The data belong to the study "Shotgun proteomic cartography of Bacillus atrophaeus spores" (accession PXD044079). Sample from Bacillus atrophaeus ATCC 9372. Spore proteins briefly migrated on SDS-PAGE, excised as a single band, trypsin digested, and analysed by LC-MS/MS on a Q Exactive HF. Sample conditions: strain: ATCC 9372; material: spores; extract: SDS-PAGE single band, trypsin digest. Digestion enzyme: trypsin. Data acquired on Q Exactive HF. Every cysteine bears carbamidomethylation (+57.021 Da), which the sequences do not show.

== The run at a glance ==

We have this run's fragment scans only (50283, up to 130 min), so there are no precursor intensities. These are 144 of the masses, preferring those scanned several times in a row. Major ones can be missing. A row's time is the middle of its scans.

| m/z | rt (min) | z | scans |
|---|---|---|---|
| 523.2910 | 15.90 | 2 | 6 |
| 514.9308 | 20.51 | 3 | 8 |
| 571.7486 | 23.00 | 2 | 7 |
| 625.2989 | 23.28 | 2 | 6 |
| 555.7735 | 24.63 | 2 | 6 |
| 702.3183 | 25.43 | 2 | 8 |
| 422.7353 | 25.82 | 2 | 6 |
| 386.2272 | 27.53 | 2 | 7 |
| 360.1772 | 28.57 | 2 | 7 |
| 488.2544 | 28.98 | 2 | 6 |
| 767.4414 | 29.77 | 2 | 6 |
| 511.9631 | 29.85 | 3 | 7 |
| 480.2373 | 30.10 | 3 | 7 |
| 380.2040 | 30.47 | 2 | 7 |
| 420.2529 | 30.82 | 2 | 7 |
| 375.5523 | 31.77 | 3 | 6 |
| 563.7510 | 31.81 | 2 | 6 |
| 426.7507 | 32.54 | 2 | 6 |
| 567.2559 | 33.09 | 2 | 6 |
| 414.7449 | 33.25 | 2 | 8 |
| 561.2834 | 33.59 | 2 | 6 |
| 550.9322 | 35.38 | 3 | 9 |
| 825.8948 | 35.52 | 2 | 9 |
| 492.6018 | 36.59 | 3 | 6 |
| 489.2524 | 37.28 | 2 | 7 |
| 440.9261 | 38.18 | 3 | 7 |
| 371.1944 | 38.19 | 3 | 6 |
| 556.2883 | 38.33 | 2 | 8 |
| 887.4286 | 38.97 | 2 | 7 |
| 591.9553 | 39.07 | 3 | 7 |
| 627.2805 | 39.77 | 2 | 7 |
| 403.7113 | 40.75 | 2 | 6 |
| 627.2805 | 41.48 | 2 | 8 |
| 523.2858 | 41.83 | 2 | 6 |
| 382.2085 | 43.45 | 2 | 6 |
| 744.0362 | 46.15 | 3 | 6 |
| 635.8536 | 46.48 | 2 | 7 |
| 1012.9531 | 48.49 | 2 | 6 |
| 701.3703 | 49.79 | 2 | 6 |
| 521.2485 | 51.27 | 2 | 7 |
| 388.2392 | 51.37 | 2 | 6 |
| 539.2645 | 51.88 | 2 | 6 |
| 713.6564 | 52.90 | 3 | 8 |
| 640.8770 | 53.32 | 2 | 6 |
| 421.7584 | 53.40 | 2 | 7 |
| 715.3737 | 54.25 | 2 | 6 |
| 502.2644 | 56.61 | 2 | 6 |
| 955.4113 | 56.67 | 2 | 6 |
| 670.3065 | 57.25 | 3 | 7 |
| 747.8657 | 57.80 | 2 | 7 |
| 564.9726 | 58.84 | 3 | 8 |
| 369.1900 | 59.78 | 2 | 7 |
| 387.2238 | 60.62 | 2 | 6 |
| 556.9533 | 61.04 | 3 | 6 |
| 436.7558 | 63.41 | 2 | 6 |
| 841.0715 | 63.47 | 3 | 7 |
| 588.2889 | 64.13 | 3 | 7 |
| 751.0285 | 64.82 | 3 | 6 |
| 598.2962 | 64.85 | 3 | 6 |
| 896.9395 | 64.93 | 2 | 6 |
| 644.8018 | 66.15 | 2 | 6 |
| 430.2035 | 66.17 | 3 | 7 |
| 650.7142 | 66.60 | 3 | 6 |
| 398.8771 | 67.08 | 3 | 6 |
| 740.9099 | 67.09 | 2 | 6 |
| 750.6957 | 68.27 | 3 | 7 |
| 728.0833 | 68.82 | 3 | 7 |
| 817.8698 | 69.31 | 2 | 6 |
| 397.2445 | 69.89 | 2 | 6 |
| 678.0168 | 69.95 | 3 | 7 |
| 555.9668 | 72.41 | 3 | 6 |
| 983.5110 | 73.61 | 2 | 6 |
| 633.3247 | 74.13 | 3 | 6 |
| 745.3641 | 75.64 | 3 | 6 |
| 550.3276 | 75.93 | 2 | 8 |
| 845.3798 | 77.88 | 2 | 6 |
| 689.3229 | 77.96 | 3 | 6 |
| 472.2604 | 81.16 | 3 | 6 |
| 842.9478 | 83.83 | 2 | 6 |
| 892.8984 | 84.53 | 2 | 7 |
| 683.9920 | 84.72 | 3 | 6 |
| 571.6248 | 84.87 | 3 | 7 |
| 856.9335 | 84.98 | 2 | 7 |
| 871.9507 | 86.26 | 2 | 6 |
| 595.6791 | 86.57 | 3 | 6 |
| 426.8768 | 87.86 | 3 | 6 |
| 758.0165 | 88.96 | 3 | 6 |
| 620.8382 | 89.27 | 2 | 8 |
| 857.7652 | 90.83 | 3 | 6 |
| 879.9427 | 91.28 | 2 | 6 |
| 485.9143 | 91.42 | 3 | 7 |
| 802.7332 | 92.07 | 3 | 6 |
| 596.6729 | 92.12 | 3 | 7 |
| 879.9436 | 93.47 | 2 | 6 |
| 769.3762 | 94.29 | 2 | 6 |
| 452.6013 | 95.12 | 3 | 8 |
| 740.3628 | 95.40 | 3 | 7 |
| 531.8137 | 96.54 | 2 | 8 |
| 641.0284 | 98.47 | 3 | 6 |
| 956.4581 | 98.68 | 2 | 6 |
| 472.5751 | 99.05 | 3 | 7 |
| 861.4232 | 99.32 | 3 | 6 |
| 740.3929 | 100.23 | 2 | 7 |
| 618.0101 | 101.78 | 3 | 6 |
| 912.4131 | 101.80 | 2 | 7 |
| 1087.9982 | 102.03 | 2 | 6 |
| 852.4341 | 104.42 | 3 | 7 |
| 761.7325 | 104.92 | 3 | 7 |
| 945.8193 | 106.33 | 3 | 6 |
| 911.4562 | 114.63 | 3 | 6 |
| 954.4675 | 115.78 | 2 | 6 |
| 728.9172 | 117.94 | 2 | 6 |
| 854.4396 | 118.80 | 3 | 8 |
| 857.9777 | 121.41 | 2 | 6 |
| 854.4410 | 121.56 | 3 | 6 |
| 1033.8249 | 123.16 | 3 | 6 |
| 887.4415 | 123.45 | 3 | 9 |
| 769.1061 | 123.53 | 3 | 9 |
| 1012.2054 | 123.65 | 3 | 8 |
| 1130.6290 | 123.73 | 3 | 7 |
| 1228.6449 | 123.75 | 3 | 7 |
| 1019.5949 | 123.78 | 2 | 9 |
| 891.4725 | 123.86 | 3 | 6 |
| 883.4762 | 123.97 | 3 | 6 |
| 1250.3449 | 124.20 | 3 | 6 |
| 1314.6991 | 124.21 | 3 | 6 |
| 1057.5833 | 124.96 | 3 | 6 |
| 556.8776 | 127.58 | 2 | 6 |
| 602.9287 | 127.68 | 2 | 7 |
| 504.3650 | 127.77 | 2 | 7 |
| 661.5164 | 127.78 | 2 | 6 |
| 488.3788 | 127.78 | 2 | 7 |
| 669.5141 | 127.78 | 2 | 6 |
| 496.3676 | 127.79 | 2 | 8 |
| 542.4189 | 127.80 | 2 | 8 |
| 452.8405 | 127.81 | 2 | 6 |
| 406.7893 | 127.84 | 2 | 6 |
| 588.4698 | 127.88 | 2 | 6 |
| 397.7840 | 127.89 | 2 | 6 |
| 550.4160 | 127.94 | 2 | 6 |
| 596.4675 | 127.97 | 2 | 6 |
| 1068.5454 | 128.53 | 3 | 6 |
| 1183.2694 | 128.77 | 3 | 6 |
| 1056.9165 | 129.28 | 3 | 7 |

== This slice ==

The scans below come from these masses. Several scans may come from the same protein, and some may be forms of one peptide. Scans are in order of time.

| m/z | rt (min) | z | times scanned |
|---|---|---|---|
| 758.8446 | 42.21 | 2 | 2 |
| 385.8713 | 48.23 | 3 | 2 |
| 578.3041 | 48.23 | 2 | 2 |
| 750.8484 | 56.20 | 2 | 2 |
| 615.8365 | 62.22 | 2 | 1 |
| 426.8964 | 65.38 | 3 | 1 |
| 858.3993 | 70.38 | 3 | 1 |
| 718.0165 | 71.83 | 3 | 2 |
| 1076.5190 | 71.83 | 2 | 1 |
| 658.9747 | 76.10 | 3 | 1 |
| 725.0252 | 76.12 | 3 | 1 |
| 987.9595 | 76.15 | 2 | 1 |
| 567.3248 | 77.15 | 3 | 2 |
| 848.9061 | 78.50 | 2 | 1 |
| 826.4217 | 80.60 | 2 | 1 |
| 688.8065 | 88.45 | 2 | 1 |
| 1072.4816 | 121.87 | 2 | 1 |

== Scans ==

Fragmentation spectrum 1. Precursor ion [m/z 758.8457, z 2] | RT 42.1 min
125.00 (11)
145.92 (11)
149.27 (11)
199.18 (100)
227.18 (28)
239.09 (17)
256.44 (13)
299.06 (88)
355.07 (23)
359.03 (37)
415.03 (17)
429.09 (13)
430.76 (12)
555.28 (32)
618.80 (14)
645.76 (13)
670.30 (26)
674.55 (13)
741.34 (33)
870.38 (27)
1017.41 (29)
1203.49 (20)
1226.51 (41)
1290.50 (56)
Fragment matches:
199.18	a2
227.18	b2
555.28	y5
645.76	y12²⁺
670.30	y6
741.34	y7
870.38	y8
1017.41	y9
1203.49	y11
1226.51	y12-CH4SO
1290.50	y12
Matches:
- IISGEM[Oxidation]EADSGTYK | confident
Protein: ABC efflux transporter ATP-binding protein (BATR1942_04980, A0ABN3Z7D6)

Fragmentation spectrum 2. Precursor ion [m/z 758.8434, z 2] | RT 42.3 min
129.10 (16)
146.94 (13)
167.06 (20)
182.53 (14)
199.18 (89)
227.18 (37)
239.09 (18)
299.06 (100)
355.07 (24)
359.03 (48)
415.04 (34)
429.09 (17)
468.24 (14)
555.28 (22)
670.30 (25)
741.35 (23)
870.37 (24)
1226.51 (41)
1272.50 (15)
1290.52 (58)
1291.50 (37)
Same precursor as scan 1 and at about the same time. Recurring here: that scan's b2, y5, y6, y7, y8 and y12.
Fragment matches:
129.10	y1-H2O
199.18	a2
227.18	b2
468.24	y4
555.28	y5
670.30	y6
741.35	y7
870.37	y8
1272.50	y12-H2O
1290.52	y12
Matches:
- IISGEM[Oxidation]EADSGTYK | probable
Protein: ABC efflux transporter ATP-binding protein (BATR1942_04980, A0ABN3Z7D6)

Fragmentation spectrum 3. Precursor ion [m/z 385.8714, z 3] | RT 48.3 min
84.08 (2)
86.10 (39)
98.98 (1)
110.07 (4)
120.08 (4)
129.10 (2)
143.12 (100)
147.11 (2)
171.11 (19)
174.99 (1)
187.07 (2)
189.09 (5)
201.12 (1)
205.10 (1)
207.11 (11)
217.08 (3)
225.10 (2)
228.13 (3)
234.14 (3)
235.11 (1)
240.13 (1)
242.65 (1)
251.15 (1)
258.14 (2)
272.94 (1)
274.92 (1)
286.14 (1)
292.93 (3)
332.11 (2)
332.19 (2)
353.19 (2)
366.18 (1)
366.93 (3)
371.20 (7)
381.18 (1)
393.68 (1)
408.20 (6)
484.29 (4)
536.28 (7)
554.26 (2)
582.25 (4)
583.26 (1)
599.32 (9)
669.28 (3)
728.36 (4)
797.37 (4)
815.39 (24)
Fragment matches:
84.08	imm(K-NH3)
86.10	imm(L/I)
110.07	imm(H)
129.10	y1-H2O
143.12	a2
147.11	y1
171.11	b2
189.09	int(SE-CO)
201.12	int(IS)
217.08	int(SE)
225.10	int(HS)
228.13	b3
234.14	y2
240.13	int(GIS-H2O)
242.65	y4²⁺
251.15	int(LH)
258.14	int(GIS)
332.11	int(SED)
353.19	y3-H2O
366.18	int(DLH)
371.20	y3
408.20	y7²⁺
484.29	y4
599.32	y5
728.36	y6
797.37	y7-H2O
815.39	y7
Matches:
- GLGISEDLHSK | confident
Protein: ABC efflux transporter ATP-binding protein (BATR1942_04980, A0ABN3Z7D6)

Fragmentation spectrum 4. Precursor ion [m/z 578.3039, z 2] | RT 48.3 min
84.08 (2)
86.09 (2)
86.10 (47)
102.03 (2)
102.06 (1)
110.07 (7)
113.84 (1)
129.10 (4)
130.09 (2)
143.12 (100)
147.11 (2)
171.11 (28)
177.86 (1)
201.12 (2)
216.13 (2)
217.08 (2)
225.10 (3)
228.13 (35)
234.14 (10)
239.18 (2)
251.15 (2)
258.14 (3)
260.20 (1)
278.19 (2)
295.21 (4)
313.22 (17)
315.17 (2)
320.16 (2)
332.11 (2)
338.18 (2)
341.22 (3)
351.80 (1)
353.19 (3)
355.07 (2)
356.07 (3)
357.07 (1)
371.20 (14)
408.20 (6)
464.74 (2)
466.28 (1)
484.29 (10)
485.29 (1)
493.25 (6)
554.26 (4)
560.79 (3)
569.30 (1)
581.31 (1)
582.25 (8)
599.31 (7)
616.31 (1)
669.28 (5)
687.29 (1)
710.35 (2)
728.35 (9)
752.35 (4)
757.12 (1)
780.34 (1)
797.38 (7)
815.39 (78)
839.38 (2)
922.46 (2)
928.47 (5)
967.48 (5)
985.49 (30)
The same neutral mass as scan 3, in a different charge state and at about the same time. Shared peaks include scan 3's b3, y1, y2, y3, y5, y6, y7 and y7²⁺.
Fragment matches:
84.08	imm(K-NH3)
86.10	imm(L/I)
102.06	imm(E)
110.07	imm(H)
129.10	y1-H2O
130.09	y1-NH3
143.12	a2
147.11	y1
171.11	b2
201.12	int(IS)
216.13	y2-H2O
217.08	int(SE)
225.10	int(HS)
228.13	b3
234.14	y2
251.15	int(LH)
258.14	int(GIS)
313.22	a4
332.11	int(SED)
338.18	int(LHS)
341.22	b4
353.19	y3-H2O
371.20	y3
408.20	y7²⁺
464.74	y8²⁺
466.28	y4-H2O
493.25	y9²⁺
569.30	parent-H2O²⁺
581.31	y5-H2O
599.31	y5
710.35	y6-H2O
728.35	y6
797.38	y7-H2O
815.39	y7
922.46	b9
928.47	y8
967.48	y9-H2O
985.49	y9
Matches:
- GLGISEDLHSK | confident
Protein: ABC efflux transporter ATP-binding protein (BATR1942_04980, A0ABN3Z7D6)

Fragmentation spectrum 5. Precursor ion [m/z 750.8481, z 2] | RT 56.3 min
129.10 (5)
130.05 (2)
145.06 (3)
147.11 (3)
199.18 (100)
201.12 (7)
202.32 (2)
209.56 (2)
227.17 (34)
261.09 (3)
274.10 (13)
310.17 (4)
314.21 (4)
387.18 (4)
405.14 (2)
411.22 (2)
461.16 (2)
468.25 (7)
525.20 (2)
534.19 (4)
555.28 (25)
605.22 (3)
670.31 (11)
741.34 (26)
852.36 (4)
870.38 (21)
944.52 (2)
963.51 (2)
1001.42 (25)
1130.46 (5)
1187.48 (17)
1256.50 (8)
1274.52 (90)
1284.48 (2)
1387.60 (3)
Against scan 2, this peptide measures about 15.99 Da lighter. Recurring here: that scan's b2, y4, y5, y6, y7 and y8. Shifted by that mass: that scan's y12 to 1274.52.
Fragment matches:
129.10	y1-H2O
145.06	int(SG)
147.11	y1
199.18	a2
201.12	int(IS)
227.17	b2
261.09	int(EM)
274.10	int(SGE)
310.17	y2
314.21	b3
387.18	int(ISGE)
405.14	int(SGEM)
411.22	y3
468.25	y4
555.28	y5
670.31	y6
741.34	y7
852.36	y8-H2O
870.38	y8
1001.42	y9
1130.46	y10
1187.48	y11
1256.50	y12-H2O
1274.52	y12
1387.60	y13
Matches:
- IISGEMEADSGTYK | confident
Protein: ABC efflux transporter ATP-binding protein (BATR1942_04980, A0ABN3Z7D6)

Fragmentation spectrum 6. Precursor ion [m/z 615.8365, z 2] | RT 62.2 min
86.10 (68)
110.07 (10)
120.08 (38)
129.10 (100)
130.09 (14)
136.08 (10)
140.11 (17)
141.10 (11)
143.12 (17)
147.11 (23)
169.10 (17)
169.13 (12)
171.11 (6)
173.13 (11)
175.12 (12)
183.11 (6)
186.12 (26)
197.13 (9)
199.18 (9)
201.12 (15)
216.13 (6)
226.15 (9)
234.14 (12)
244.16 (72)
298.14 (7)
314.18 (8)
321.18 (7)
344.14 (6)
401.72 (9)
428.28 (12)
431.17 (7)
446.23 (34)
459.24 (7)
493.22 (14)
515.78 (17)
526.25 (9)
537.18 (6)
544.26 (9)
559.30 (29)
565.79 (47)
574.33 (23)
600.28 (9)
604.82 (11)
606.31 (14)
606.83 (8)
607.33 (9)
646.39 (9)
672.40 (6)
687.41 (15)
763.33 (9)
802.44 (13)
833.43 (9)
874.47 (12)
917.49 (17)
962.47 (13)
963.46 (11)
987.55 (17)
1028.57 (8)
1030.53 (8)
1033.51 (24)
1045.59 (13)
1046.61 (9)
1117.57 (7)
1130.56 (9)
Fragment matches:
86.10	imm(L/I)
173.13	a2
175.12	y1
183.11	b2-H2O
201.12	b2
344.14	int(LDD)
401.72	y7²⁺
431.17	int(SLDD)
446.23	y4
459.24	y8²⁺
515.78	y9²⁺
526.25	b5-H2O
544.26	b5
559.30	y10²⁺
574.33	y5
606.83	parent-H2O²⁺
607.33	parent-NH3²⁺
687.41	y6
802.44	y7
1030.53	y9
1117.57	y10
Matches:
- ISLDDIKPSSR | confident
Protein: ABC efflux transporter ATP-binding protein (BATR1942_04980, A0ABN3Z7D6)
Further peaks fit a co-eluting peptide: VPAENLLGDSSK, charge 2, m/z 615.32; its peaks: y1 147.11, b2 197.13, y2 234.14, y5 493.22, y6 606.31, y8 833.43, y9 962.47, y10 1033.51

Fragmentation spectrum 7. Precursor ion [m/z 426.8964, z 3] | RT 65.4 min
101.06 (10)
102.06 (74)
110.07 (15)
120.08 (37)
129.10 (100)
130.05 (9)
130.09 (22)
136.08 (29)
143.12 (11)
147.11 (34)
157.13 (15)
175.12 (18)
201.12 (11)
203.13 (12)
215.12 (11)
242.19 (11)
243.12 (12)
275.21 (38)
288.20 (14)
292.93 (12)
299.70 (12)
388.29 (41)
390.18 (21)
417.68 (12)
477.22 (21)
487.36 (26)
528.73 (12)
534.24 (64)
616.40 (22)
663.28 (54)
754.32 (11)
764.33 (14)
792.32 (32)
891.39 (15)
Fragment matches:
102.06	imm(E)
120.08	imm(F)
129.10	y1-H2O
130.09	y1-NH3
147.11	y1
242.19	int(LK)
243.12	b2-H2O
275.21	y2
299.70	y5-H2O²⁺
388.29	y3
390.18	b3-H2O
477.22	b4-H2O
487.36	y4
534.24	b5-H2O
616.40	y5
663.28	b6
792.32	b7
891.39	b8
Matches:
- M[Oxidation]LFSGE[Dehydrated]EVLKK | possible
- M[Oxidation]LFS[Dehydrated]GEEVLKK | unlikely
- M[Oxidation]LFSGEE[Dehydrated]VLKK | unlikely
The doubt is over which residue is modified.
Protein: ABC efflux transporter ATP-binding protein (BATR1942_04980, A0ABN3Z7D6), if the peptide is right

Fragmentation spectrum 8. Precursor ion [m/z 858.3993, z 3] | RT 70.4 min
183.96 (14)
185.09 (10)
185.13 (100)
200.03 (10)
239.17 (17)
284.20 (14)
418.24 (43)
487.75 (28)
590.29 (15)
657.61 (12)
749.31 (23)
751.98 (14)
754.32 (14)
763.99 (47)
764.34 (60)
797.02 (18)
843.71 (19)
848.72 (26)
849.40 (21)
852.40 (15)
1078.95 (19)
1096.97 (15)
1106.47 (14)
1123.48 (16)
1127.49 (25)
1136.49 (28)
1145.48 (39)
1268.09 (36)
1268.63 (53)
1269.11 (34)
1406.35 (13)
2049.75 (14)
Fragment matches: no ion series assigned
Matches: none found

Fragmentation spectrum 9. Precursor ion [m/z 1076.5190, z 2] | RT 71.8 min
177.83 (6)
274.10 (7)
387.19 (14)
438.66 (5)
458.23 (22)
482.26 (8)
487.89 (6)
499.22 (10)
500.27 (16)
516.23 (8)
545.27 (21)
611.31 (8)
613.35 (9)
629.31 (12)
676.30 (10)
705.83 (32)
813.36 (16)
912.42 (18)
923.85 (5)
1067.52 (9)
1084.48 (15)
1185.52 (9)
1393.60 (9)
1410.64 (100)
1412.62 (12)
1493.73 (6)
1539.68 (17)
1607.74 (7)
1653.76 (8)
Fragment matches:
274.10	int(SGE)
387.19	int(LSGE)
458.23	y4
482.26	b5-H2O
499.22	int(PQTGD)
500.27	b5
545.27	y5
613.35	b6
676.30	y6
705.83	y13²⁺
813.36	y7
912.42	y8
1067.52	parent-H2O²⁺
1084.48	y10
1185.52	y11
1393.60	y13-NH3
1410.64	y13
1539.68	y14
1607.74	b15
Matches:
- ILSGELEPQTGDVHMSPGER | confident
Protein: ABC efflux transporter ATP-binding protein (BATR1942_04980, A0ABN3Z7D6)

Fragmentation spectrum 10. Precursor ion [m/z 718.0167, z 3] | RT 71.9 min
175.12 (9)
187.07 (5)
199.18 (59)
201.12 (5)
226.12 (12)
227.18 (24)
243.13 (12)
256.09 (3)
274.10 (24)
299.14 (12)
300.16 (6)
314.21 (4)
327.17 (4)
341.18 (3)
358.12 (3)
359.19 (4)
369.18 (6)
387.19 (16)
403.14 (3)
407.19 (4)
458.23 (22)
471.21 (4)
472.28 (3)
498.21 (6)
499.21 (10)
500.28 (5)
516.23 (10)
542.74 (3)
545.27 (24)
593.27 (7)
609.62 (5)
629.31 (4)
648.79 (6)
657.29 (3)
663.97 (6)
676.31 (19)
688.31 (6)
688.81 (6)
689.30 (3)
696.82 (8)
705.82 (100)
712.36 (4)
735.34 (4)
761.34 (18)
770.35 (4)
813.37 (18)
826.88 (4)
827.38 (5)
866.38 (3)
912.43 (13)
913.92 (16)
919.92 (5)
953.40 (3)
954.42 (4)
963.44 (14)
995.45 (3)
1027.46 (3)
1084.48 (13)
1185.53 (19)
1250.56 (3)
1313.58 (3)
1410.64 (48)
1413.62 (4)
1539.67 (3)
The same neutral mass as scan 9, at another charge and at about the same time. Shared peaks include scan 9's y5, y6, y7, y8, y10, y11, y13 and y13²⁺.
Fragment matches:
175.12	y1
187.07	int(GE)
199.18	a2
201.12	int(LS)
226.12	int(PQ)
227.18	b2
243.13	int(EL)
256.09	int(SGE-H2O)
274.10	int(SGE)
300.16	int(GEL)
314.21	b3
327.17	int(PQT)
387.19	int(LSGE)
407.19	y7²⁺
458.23	y4
499.21	int(PQTGD)
542.74	y10²⁺
545.27	y5
593.27	y11²⁺
648.79	y12-NH3²⁺
657.29	y12²⁺
676.31	y6
696.82	y13-H2O²⁺
705.82	y13²⁺
761.34	y14-H2O²⁺
770.35	y14²⁺
813.37	y7
826.88	y15²⁺
827.38	y15²⁺ M+1
912.43	y8
919.92	y17²⁺
954.42	y18-H2O²⁺
963.44	y18²⁺
1027.46	y9
1084.48	y10
1185.53	y11
1313.58	y12
1410.64	y13
Matches:
- ILSGELEPQTGDVHMSPGER | confident
Protein: ABC efflux transporter ATP-binding protein (BATR1942_04980, A0ABN3Z7D6)

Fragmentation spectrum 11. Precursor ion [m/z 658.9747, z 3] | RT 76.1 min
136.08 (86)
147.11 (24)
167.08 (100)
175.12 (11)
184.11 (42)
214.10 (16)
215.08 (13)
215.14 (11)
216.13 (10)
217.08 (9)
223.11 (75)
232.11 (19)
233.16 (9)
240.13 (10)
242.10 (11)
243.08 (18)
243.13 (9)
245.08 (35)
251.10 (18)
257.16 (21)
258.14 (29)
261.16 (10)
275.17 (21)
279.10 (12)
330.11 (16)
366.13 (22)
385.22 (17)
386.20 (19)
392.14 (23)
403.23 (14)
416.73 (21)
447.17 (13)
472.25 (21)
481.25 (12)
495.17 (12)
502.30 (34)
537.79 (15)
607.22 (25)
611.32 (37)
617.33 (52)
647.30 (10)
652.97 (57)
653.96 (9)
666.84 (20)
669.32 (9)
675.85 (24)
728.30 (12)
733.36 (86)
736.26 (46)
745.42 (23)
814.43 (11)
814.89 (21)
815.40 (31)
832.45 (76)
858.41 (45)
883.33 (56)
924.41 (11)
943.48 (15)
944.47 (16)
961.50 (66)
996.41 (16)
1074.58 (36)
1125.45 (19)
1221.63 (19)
Fragment matches:
136.08	imm(Y)
147.11	y1
215.14	int(LE-CO)
216.13	int(SK)
217.08	int(ES)
223.11	int(SY-CO)
232.11	a2
233.16	int(FL-CO)
242.10	b2-H2O
243.08	b2-NH3
243.13	int(LE)
245.08	int(DE)
251.10	int(SY)
257.16	y2-H2O
258.14	y2-NH3
261.16	int(FL)
275.17	y2
279.10	int(YD)
330.11	b3-NH3
366.13	int(SYD)
385.22	y3-H2O
386.20	y3-NH3
392.14	int(DEF)
403.23	y3
416.73	y7²⁺
472.25	y8-H2O²⁺
481.25	y8²⁺
495.17	int(SYDE)
502.30	y4
537.79	y9²⁺
607.22	b5-H2O
611.32	y10²⁺
617.33	y5
652.97	parent-H2O³⁺
666.84	y11-H2O²⁺
675.85	y11²⁺
728.30	b12-H2O²⁺
733.36	y12²⁺
736.26	b6-H2O
745.42	y6
814.43	y7-H2O
814.89	y13²⁺
832.45	y7
858.41	y14²⁺
883.33	b7-H2O
943.48	y8-H2O
944.47	y8-NH3
961.50	y8
996.41	b8-H2O
1074.58	y9
1125.45	b9-H2O
1221.63	y10
Matches:
- QMSYDEFLESKDVQQK | confident
Protein: ABC efflux transporter ATP-binding protein (BATR1942_04980, A0ABN3Z7D6)

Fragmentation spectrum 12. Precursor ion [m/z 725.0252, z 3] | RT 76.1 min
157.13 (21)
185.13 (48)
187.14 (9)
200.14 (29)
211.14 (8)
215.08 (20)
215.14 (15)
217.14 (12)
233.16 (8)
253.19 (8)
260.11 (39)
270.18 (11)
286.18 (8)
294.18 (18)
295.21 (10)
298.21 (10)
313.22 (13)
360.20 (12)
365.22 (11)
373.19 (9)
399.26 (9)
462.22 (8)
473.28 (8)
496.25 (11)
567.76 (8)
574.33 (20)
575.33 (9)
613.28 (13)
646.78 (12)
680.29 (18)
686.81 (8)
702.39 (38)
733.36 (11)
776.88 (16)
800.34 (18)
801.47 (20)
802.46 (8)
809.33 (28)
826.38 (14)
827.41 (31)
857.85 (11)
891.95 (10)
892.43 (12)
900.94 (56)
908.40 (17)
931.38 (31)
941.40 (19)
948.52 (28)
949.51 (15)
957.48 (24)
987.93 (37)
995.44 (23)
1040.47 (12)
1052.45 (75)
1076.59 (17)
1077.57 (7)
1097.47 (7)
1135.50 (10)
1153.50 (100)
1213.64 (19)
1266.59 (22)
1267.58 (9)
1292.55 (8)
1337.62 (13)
Fragment matches:
260.11	b3
286.18	int(TIA)
360.20	y3
373.19	b4
473.28	y4
574.33	y5
613.28	b11²⁺
686.81	b12²⁺
702.39	y6
733.36	y12²⁺
776.88	y13²⁺
827.41	y14²⁺
892.43	y15-NH3²⁺
900.94	y15²⁺
948.52	y8
957.48	y16²⁺
1076.59	y9
1097.47	b10
1213.64	y10
Matches:
- GAMLFTSHDHQFVQTIANR | confident
Protein: ABC efflux transporter ATP-binding protein (BATR1942_04980, A0ABN3Z7D6)
Further peaks fit a co-eluting peptide: IAITGSVESMEDAK, charge 2, m/z 725.86; its peaks: b2 185.13, b3 298.21, b4 399.26, y4 462.22, y6 680.29, y7 809.33, y8 908.40, y9 995.44, y10 1052.45, y11 1153.50, y12 1266.59, y13 1337.62

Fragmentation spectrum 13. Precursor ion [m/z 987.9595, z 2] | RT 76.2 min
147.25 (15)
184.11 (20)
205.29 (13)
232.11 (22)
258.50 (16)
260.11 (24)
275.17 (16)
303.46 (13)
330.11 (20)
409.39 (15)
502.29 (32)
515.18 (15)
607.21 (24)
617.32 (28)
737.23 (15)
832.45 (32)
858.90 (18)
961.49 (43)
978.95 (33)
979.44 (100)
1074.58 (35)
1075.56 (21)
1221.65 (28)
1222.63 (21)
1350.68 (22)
Same neutral mass as scan 11, in a different charge state and at about the same time. The peaks in common include scan 11's y2, y4, y5, y7, y8, y9 and y10.
Fragment matches:
232.11	a2
260.11	b2
275.17	y2
330.11	b3-NH3
502.29	y4
607.21	b5-H2O
617.32	y5
737.23	b6-NH3
832.45	y7
961.49	y8
978.95	parent-H2O²⁺
979.44	parent-NH3²⁺
1074.58	y9
1221.65	y10
1350.68	y11
Matches:
- QMSYDEFLESKDVQQK | confident
Protein: ABC efflux transporter ATP-binding protein (BATR1942_04980, A0ABN3Z7D6)

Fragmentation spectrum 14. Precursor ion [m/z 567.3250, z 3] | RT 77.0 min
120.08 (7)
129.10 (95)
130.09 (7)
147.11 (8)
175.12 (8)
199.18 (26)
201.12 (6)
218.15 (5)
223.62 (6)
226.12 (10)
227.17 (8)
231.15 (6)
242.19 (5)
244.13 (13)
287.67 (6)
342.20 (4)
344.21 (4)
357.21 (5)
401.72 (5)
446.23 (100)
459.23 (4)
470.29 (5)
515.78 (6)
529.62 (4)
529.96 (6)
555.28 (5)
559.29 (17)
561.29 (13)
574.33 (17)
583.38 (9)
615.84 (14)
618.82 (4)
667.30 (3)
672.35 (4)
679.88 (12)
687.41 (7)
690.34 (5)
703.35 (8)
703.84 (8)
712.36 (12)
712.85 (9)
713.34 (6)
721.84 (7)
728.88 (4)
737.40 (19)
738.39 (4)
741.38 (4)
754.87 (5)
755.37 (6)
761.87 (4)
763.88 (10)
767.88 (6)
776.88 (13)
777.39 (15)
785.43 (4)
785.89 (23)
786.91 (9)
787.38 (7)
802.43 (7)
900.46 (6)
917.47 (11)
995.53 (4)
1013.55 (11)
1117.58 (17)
Compared with scan 6, the neutral mass is about 469.29 Da heavier. Shared peaks include scan 6's y5, y6, y7, y7²⁺, y8²⁺, y9²⁺, y10 and y10²⁺. Moved by the same mass: that scan's b5 to 1013.55 (b9 here).
Fragment matches:
175.12	y1
199.18	a2
201.12	int(IS)
223.62	y4²⁺
227.17	b2
242.19	int(KI)
244.13	int(DK)
287.67	y5²⁺
342.20	b3
344.21	y6²⁺
357.21	int(LDK)
401.72	y7²⁺
446.23	y4
459.23	y8²⁺
470.29	b4
515.78	y9²⁺
529.62	y14³⁺
529.96	y14³⁺ M+1
559.29	y10²⁺
574.33	y5
583.38	b5
615.84	y11²⁺
679.88	y12²⁺
687.41	y6
728.88	y13-NH3²⁺
737.40	y13²⁺
785.43	y14-NH3²⁺
802.43	y7
917.47	y8
995.53	b9-H2O
1013.55	b9
1117.58	y10
Matches:
- LLDKISLDDIKPSSR | confident
Protein: ABC efflux transporter ATP-binding protein (BATR1942_04980, A0ABN3Z7D6)

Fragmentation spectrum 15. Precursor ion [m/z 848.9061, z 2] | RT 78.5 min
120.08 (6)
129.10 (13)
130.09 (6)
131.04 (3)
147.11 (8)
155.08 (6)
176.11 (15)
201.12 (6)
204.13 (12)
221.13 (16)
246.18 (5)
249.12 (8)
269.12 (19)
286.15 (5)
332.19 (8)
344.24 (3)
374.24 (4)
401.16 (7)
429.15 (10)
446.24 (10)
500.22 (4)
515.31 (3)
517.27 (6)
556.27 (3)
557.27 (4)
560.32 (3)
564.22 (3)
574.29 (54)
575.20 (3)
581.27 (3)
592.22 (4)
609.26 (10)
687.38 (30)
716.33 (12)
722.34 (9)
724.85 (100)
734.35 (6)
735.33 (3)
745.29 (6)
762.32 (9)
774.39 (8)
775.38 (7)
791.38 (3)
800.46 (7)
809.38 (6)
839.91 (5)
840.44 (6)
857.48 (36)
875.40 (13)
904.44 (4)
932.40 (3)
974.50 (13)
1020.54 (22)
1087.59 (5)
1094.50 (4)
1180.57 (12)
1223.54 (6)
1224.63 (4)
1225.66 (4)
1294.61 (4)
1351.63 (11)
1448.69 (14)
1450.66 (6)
Fragment matches:
120.08	imm(F)
129.10	y1-H2O
130.09	y1-NH3
147.11	y1
155.08	int(PG)
204.13	y2
221.13	a2
249.12	b2
269.12	int(PGN)
332.19	y4
429.15	int(PGNC)
446.24	y5
500.22	b5-NH3
517.27	y6
574.29	y7
592.22	int(PGNCY)
687.38	y8
716.33	y15-NH3²⁺
724.85	y15²⁺
775.38	y16²⁺
800.46	y9
857.48	y10
1020.54	y11
1294.61	y13
1351.63	y14
1448.69	y15
Matches:
- FTPGNCYGLIGANGAGK | confident
Protein: ABC efflux transporter ATP-binding protein (BATR1942_04980, A0ABN3Z7D6)

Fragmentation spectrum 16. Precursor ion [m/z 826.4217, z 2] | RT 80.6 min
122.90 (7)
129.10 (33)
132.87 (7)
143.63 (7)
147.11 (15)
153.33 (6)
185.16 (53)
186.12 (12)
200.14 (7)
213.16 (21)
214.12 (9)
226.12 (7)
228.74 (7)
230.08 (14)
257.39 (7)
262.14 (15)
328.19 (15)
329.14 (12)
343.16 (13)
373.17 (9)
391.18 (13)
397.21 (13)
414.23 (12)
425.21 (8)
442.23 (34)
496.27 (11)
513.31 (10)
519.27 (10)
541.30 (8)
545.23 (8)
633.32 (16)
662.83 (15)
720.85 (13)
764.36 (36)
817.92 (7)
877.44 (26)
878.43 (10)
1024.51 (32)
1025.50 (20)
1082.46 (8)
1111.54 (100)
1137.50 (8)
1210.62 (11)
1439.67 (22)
Fragment matches:
129.10	y1-H2O
147.11	y1
185.16	a2
186.12	int(NV-CO)
213.16	b2
214.12	int(NV)
230.08	int(DN)
262.14	y2
328.19	b3
329.14	int(DNV)
343.16	int(LDN)
373.17	y3-H2O
391.18	y3
425.21	b4-NH3
442.23	b4
513.31	a5
519.27	y4
541.30	b5
633.32	y5
662.83	y11²⁺
764.36	y6
877.44	y7
1024.51	y8
1111.54	y9
1210.62	y10
1439.67	y12
Matches:
- VLDNVSFIMNKEDK | confident
Protein: ABC efflux transporter ATP-binding protein (BATR1942_04980, A0ABN3Z7D6)

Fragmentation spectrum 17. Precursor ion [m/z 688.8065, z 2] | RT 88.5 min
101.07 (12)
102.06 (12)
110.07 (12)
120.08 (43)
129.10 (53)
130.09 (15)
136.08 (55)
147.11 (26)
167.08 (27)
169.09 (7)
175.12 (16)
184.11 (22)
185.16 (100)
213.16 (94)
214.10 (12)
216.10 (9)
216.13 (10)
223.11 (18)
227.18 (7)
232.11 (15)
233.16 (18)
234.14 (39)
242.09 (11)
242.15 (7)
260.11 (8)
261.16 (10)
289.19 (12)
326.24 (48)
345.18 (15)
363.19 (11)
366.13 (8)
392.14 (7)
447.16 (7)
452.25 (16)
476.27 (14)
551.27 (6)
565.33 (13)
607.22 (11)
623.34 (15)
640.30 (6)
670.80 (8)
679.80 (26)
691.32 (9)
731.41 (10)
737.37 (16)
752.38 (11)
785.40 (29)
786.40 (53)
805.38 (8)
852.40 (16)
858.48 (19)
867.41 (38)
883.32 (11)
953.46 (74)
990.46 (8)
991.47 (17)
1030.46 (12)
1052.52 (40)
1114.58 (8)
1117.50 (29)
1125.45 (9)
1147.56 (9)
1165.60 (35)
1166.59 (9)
Relative to scan 11, this peptide measures about 598.30 Da lighter. Recurring here: that scan's y1. Shifted by that mass: that scan's y7 to 234.14 (y2 here), y8 to 363.19 (y3 here), y9 to 476.27 (y4 here), y10 to 623.34 (y5 here).
Fragment matches:
101.07	a1
102.06	imm(E)
120.08	imm(F)
129.10	y1-H2O
130.09	y1-NH3
136.08	imm(Y)
147.11	y1
216.13	y2-H2O
232.11	a2
234.14	y2
242.09	b2-H2O
260.11	b2
345.18	y3-H2O
363.19	y3
366.13	int(SYD)
476.27	y4
607.22	b5-H2O
623.34	y5
679.80	parent-H2O²⁺
752.38	y6
867.41	y7
883.32	b7-H2O
1117.50	y9
1125.45	b9-H2O
Matches:
- QMSYDEFLESK | confident
Protein: ABC efflux transporter ATP-binding protein (BATR1942_04980, A0ABN3Z7D6)
Further peaks fit a co-eluting peptide: VILVTDGDIYAAK, charge 2, m/z 689.38; its peaks: b2 213.16, y3 289.19, b3 326.24, y4 452.25, y5 565.33, y8 852.40, y9 953.46, y10 1052.52, y11 1165.60

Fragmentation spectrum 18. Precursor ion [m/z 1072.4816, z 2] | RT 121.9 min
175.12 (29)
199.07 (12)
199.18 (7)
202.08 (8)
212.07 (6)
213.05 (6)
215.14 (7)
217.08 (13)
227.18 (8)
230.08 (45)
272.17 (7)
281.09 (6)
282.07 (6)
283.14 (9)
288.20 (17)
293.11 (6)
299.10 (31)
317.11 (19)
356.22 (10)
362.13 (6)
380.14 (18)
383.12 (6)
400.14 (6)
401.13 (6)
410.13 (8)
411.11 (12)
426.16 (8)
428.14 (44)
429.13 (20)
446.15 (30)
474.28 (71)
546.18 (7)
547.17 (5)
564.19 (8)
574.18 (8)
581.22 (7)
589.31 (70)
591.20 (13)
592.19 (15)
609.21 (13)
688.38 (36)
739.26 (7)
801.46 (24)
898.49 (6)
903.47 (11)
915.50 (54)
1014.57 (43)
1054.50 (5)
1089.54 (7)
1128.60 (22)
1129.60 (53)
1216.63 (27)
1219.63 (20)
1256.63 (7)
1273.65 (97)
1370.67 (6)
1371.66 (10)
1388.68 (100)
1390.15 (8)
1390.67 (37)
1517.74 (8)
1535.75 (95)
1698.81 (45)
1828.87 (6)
Fragment matches:
175.12	y1
199.07	int(SE-H2O)
202.08	a2
212.07	b2-H2O
213.05	b2-NH3
217.08	int(SE)
230.08	b2
288.20	y2
293.11	int(EY)
299.10	b3-H2O
317.11	b3
362.13	int(SEY-H2O)
380.14	int(SEY)
426.16	int(YFD)
428.14	b4-H2O
429.13	b4-NH3
446.15	b4
474.28	y3
581.22	a5
589.31	y4
591.20	b5-H2O
592.19	b5-NH3
609.21	b5
688.38	y5
739.26	b6-NH3
801.46	y6
915.50	y7
1014.57	y8
1129.60	y9
1216.63	y10
1256.63	y11-NH3
1273.65	y11
1370.67	y12-H2O
1371.66	y12-NH3
1388.68	y12
1517.74	y13-H2O
1535.75	y13
1698.81	y14
Matches:
- DNSEYFDGSDVNLVDWLR | confident
Protein: ABC efflux transporter ATP-binding protein (BATR1942_04980, A0ABN3Z7D6)

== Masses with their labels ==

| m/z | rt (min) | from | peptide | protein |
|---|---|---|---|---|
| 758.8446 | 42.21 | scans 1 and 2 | IISGEM[Oxidation]EADSGTYK | ABC efflux transporter ATP-binding protein (A0ABN3Z7D6) |
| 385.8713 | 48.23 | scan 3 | GLGISEDLHSK | ABC efflux transporter ATP-binding protein (A0ABN3Z7D6) |
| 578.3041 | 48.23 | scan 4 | GLGISEDLHSK | ABC efflux transporter ATP-binding protein (A0ABN3Z7D6) |
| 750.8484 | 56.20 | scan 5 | IISGEMEADSGTYK | ABC efflux transporter ATP-binding protein (A0ABN3Z7D6) |
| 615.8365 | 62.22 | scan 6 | ISLDDIKPSSR | ABC efflux transporter ATP-binding protein (A0ABN3Z7D6) |
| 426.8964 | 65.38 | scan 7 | M[Oxidation]LFSGE[Dehydrated]EVLKK (only a guess) | ABC efflux transporter ATP-binding protein (A0ABN3Z7D6), if the peptide is right |
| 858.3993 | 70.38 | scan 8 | no label | - |
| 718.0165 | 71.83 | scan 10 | ILSGELEPQTGDVHMSPGER | ABC efflux transporter ATP-binding protein (A0ABN3Z7D6) |
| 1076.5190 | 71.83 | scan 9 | ILSGELEPQTGDVHMSPGER | ABC efflux transporter ATP-binding protein (A0ABN3Z7D6) |
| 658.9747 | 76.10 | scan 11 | QMSYDEFLESKDVQQK | ABC efflux transporter ATP-binding protein (A0ABN3Z7D6) |
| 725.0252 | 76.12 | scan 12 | GAMLFTSHDHQFVQTIANR | ABC efflux transporter ATP-binding protein (A0ABN3Z7D6) |
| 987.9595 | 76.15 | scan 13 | QMSYDEFLESKDVQQK | ABC efflux transporter ATP-binding protein (A0ABN3Z7D6) |
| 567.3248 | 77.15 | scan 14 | LLDKISLDDIKPSSR | ABC efflux transporter ATP-binding protein (A0ABN3Z7D6) |
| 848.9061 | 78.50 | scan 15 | FTPGNCYGLIGANGAGK | ABC efflux transporter ATP-binding protein (A0ABN3Z7D6) |
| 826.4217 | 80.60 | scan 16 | VLDNVSFIMNKEDK | ABC efflux transporter ATP-binding protein (A0ABN3Z7D6) |
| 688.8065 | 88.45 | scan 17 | QMSYDEFLESK | ABC efflux transporter ATP-binding protein (A0ABN3Z7D6) |
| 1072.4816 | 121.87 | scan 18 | DNSEYFDGSDVNLVDWLR | ABC efflux transporter ATP-binding protein (A0ABN3Z7D6) |

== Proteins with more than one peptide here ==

- Scans 1, 2, 3, 4, 5, 6, 9, 10, 11, 12, 13, 14, 15, 16, 17 and 18: 11 peptides of ABC efflux transporter ATP-binding protein (BATR1942_04980, A0ABN3Z7D6). These scans cover residues 24-40, 46-65, 141-151, 288-302, 334-347, 364-377, 390-407, 487-505 and 518-533 of its 539 residues. Scan 7 may belong here too.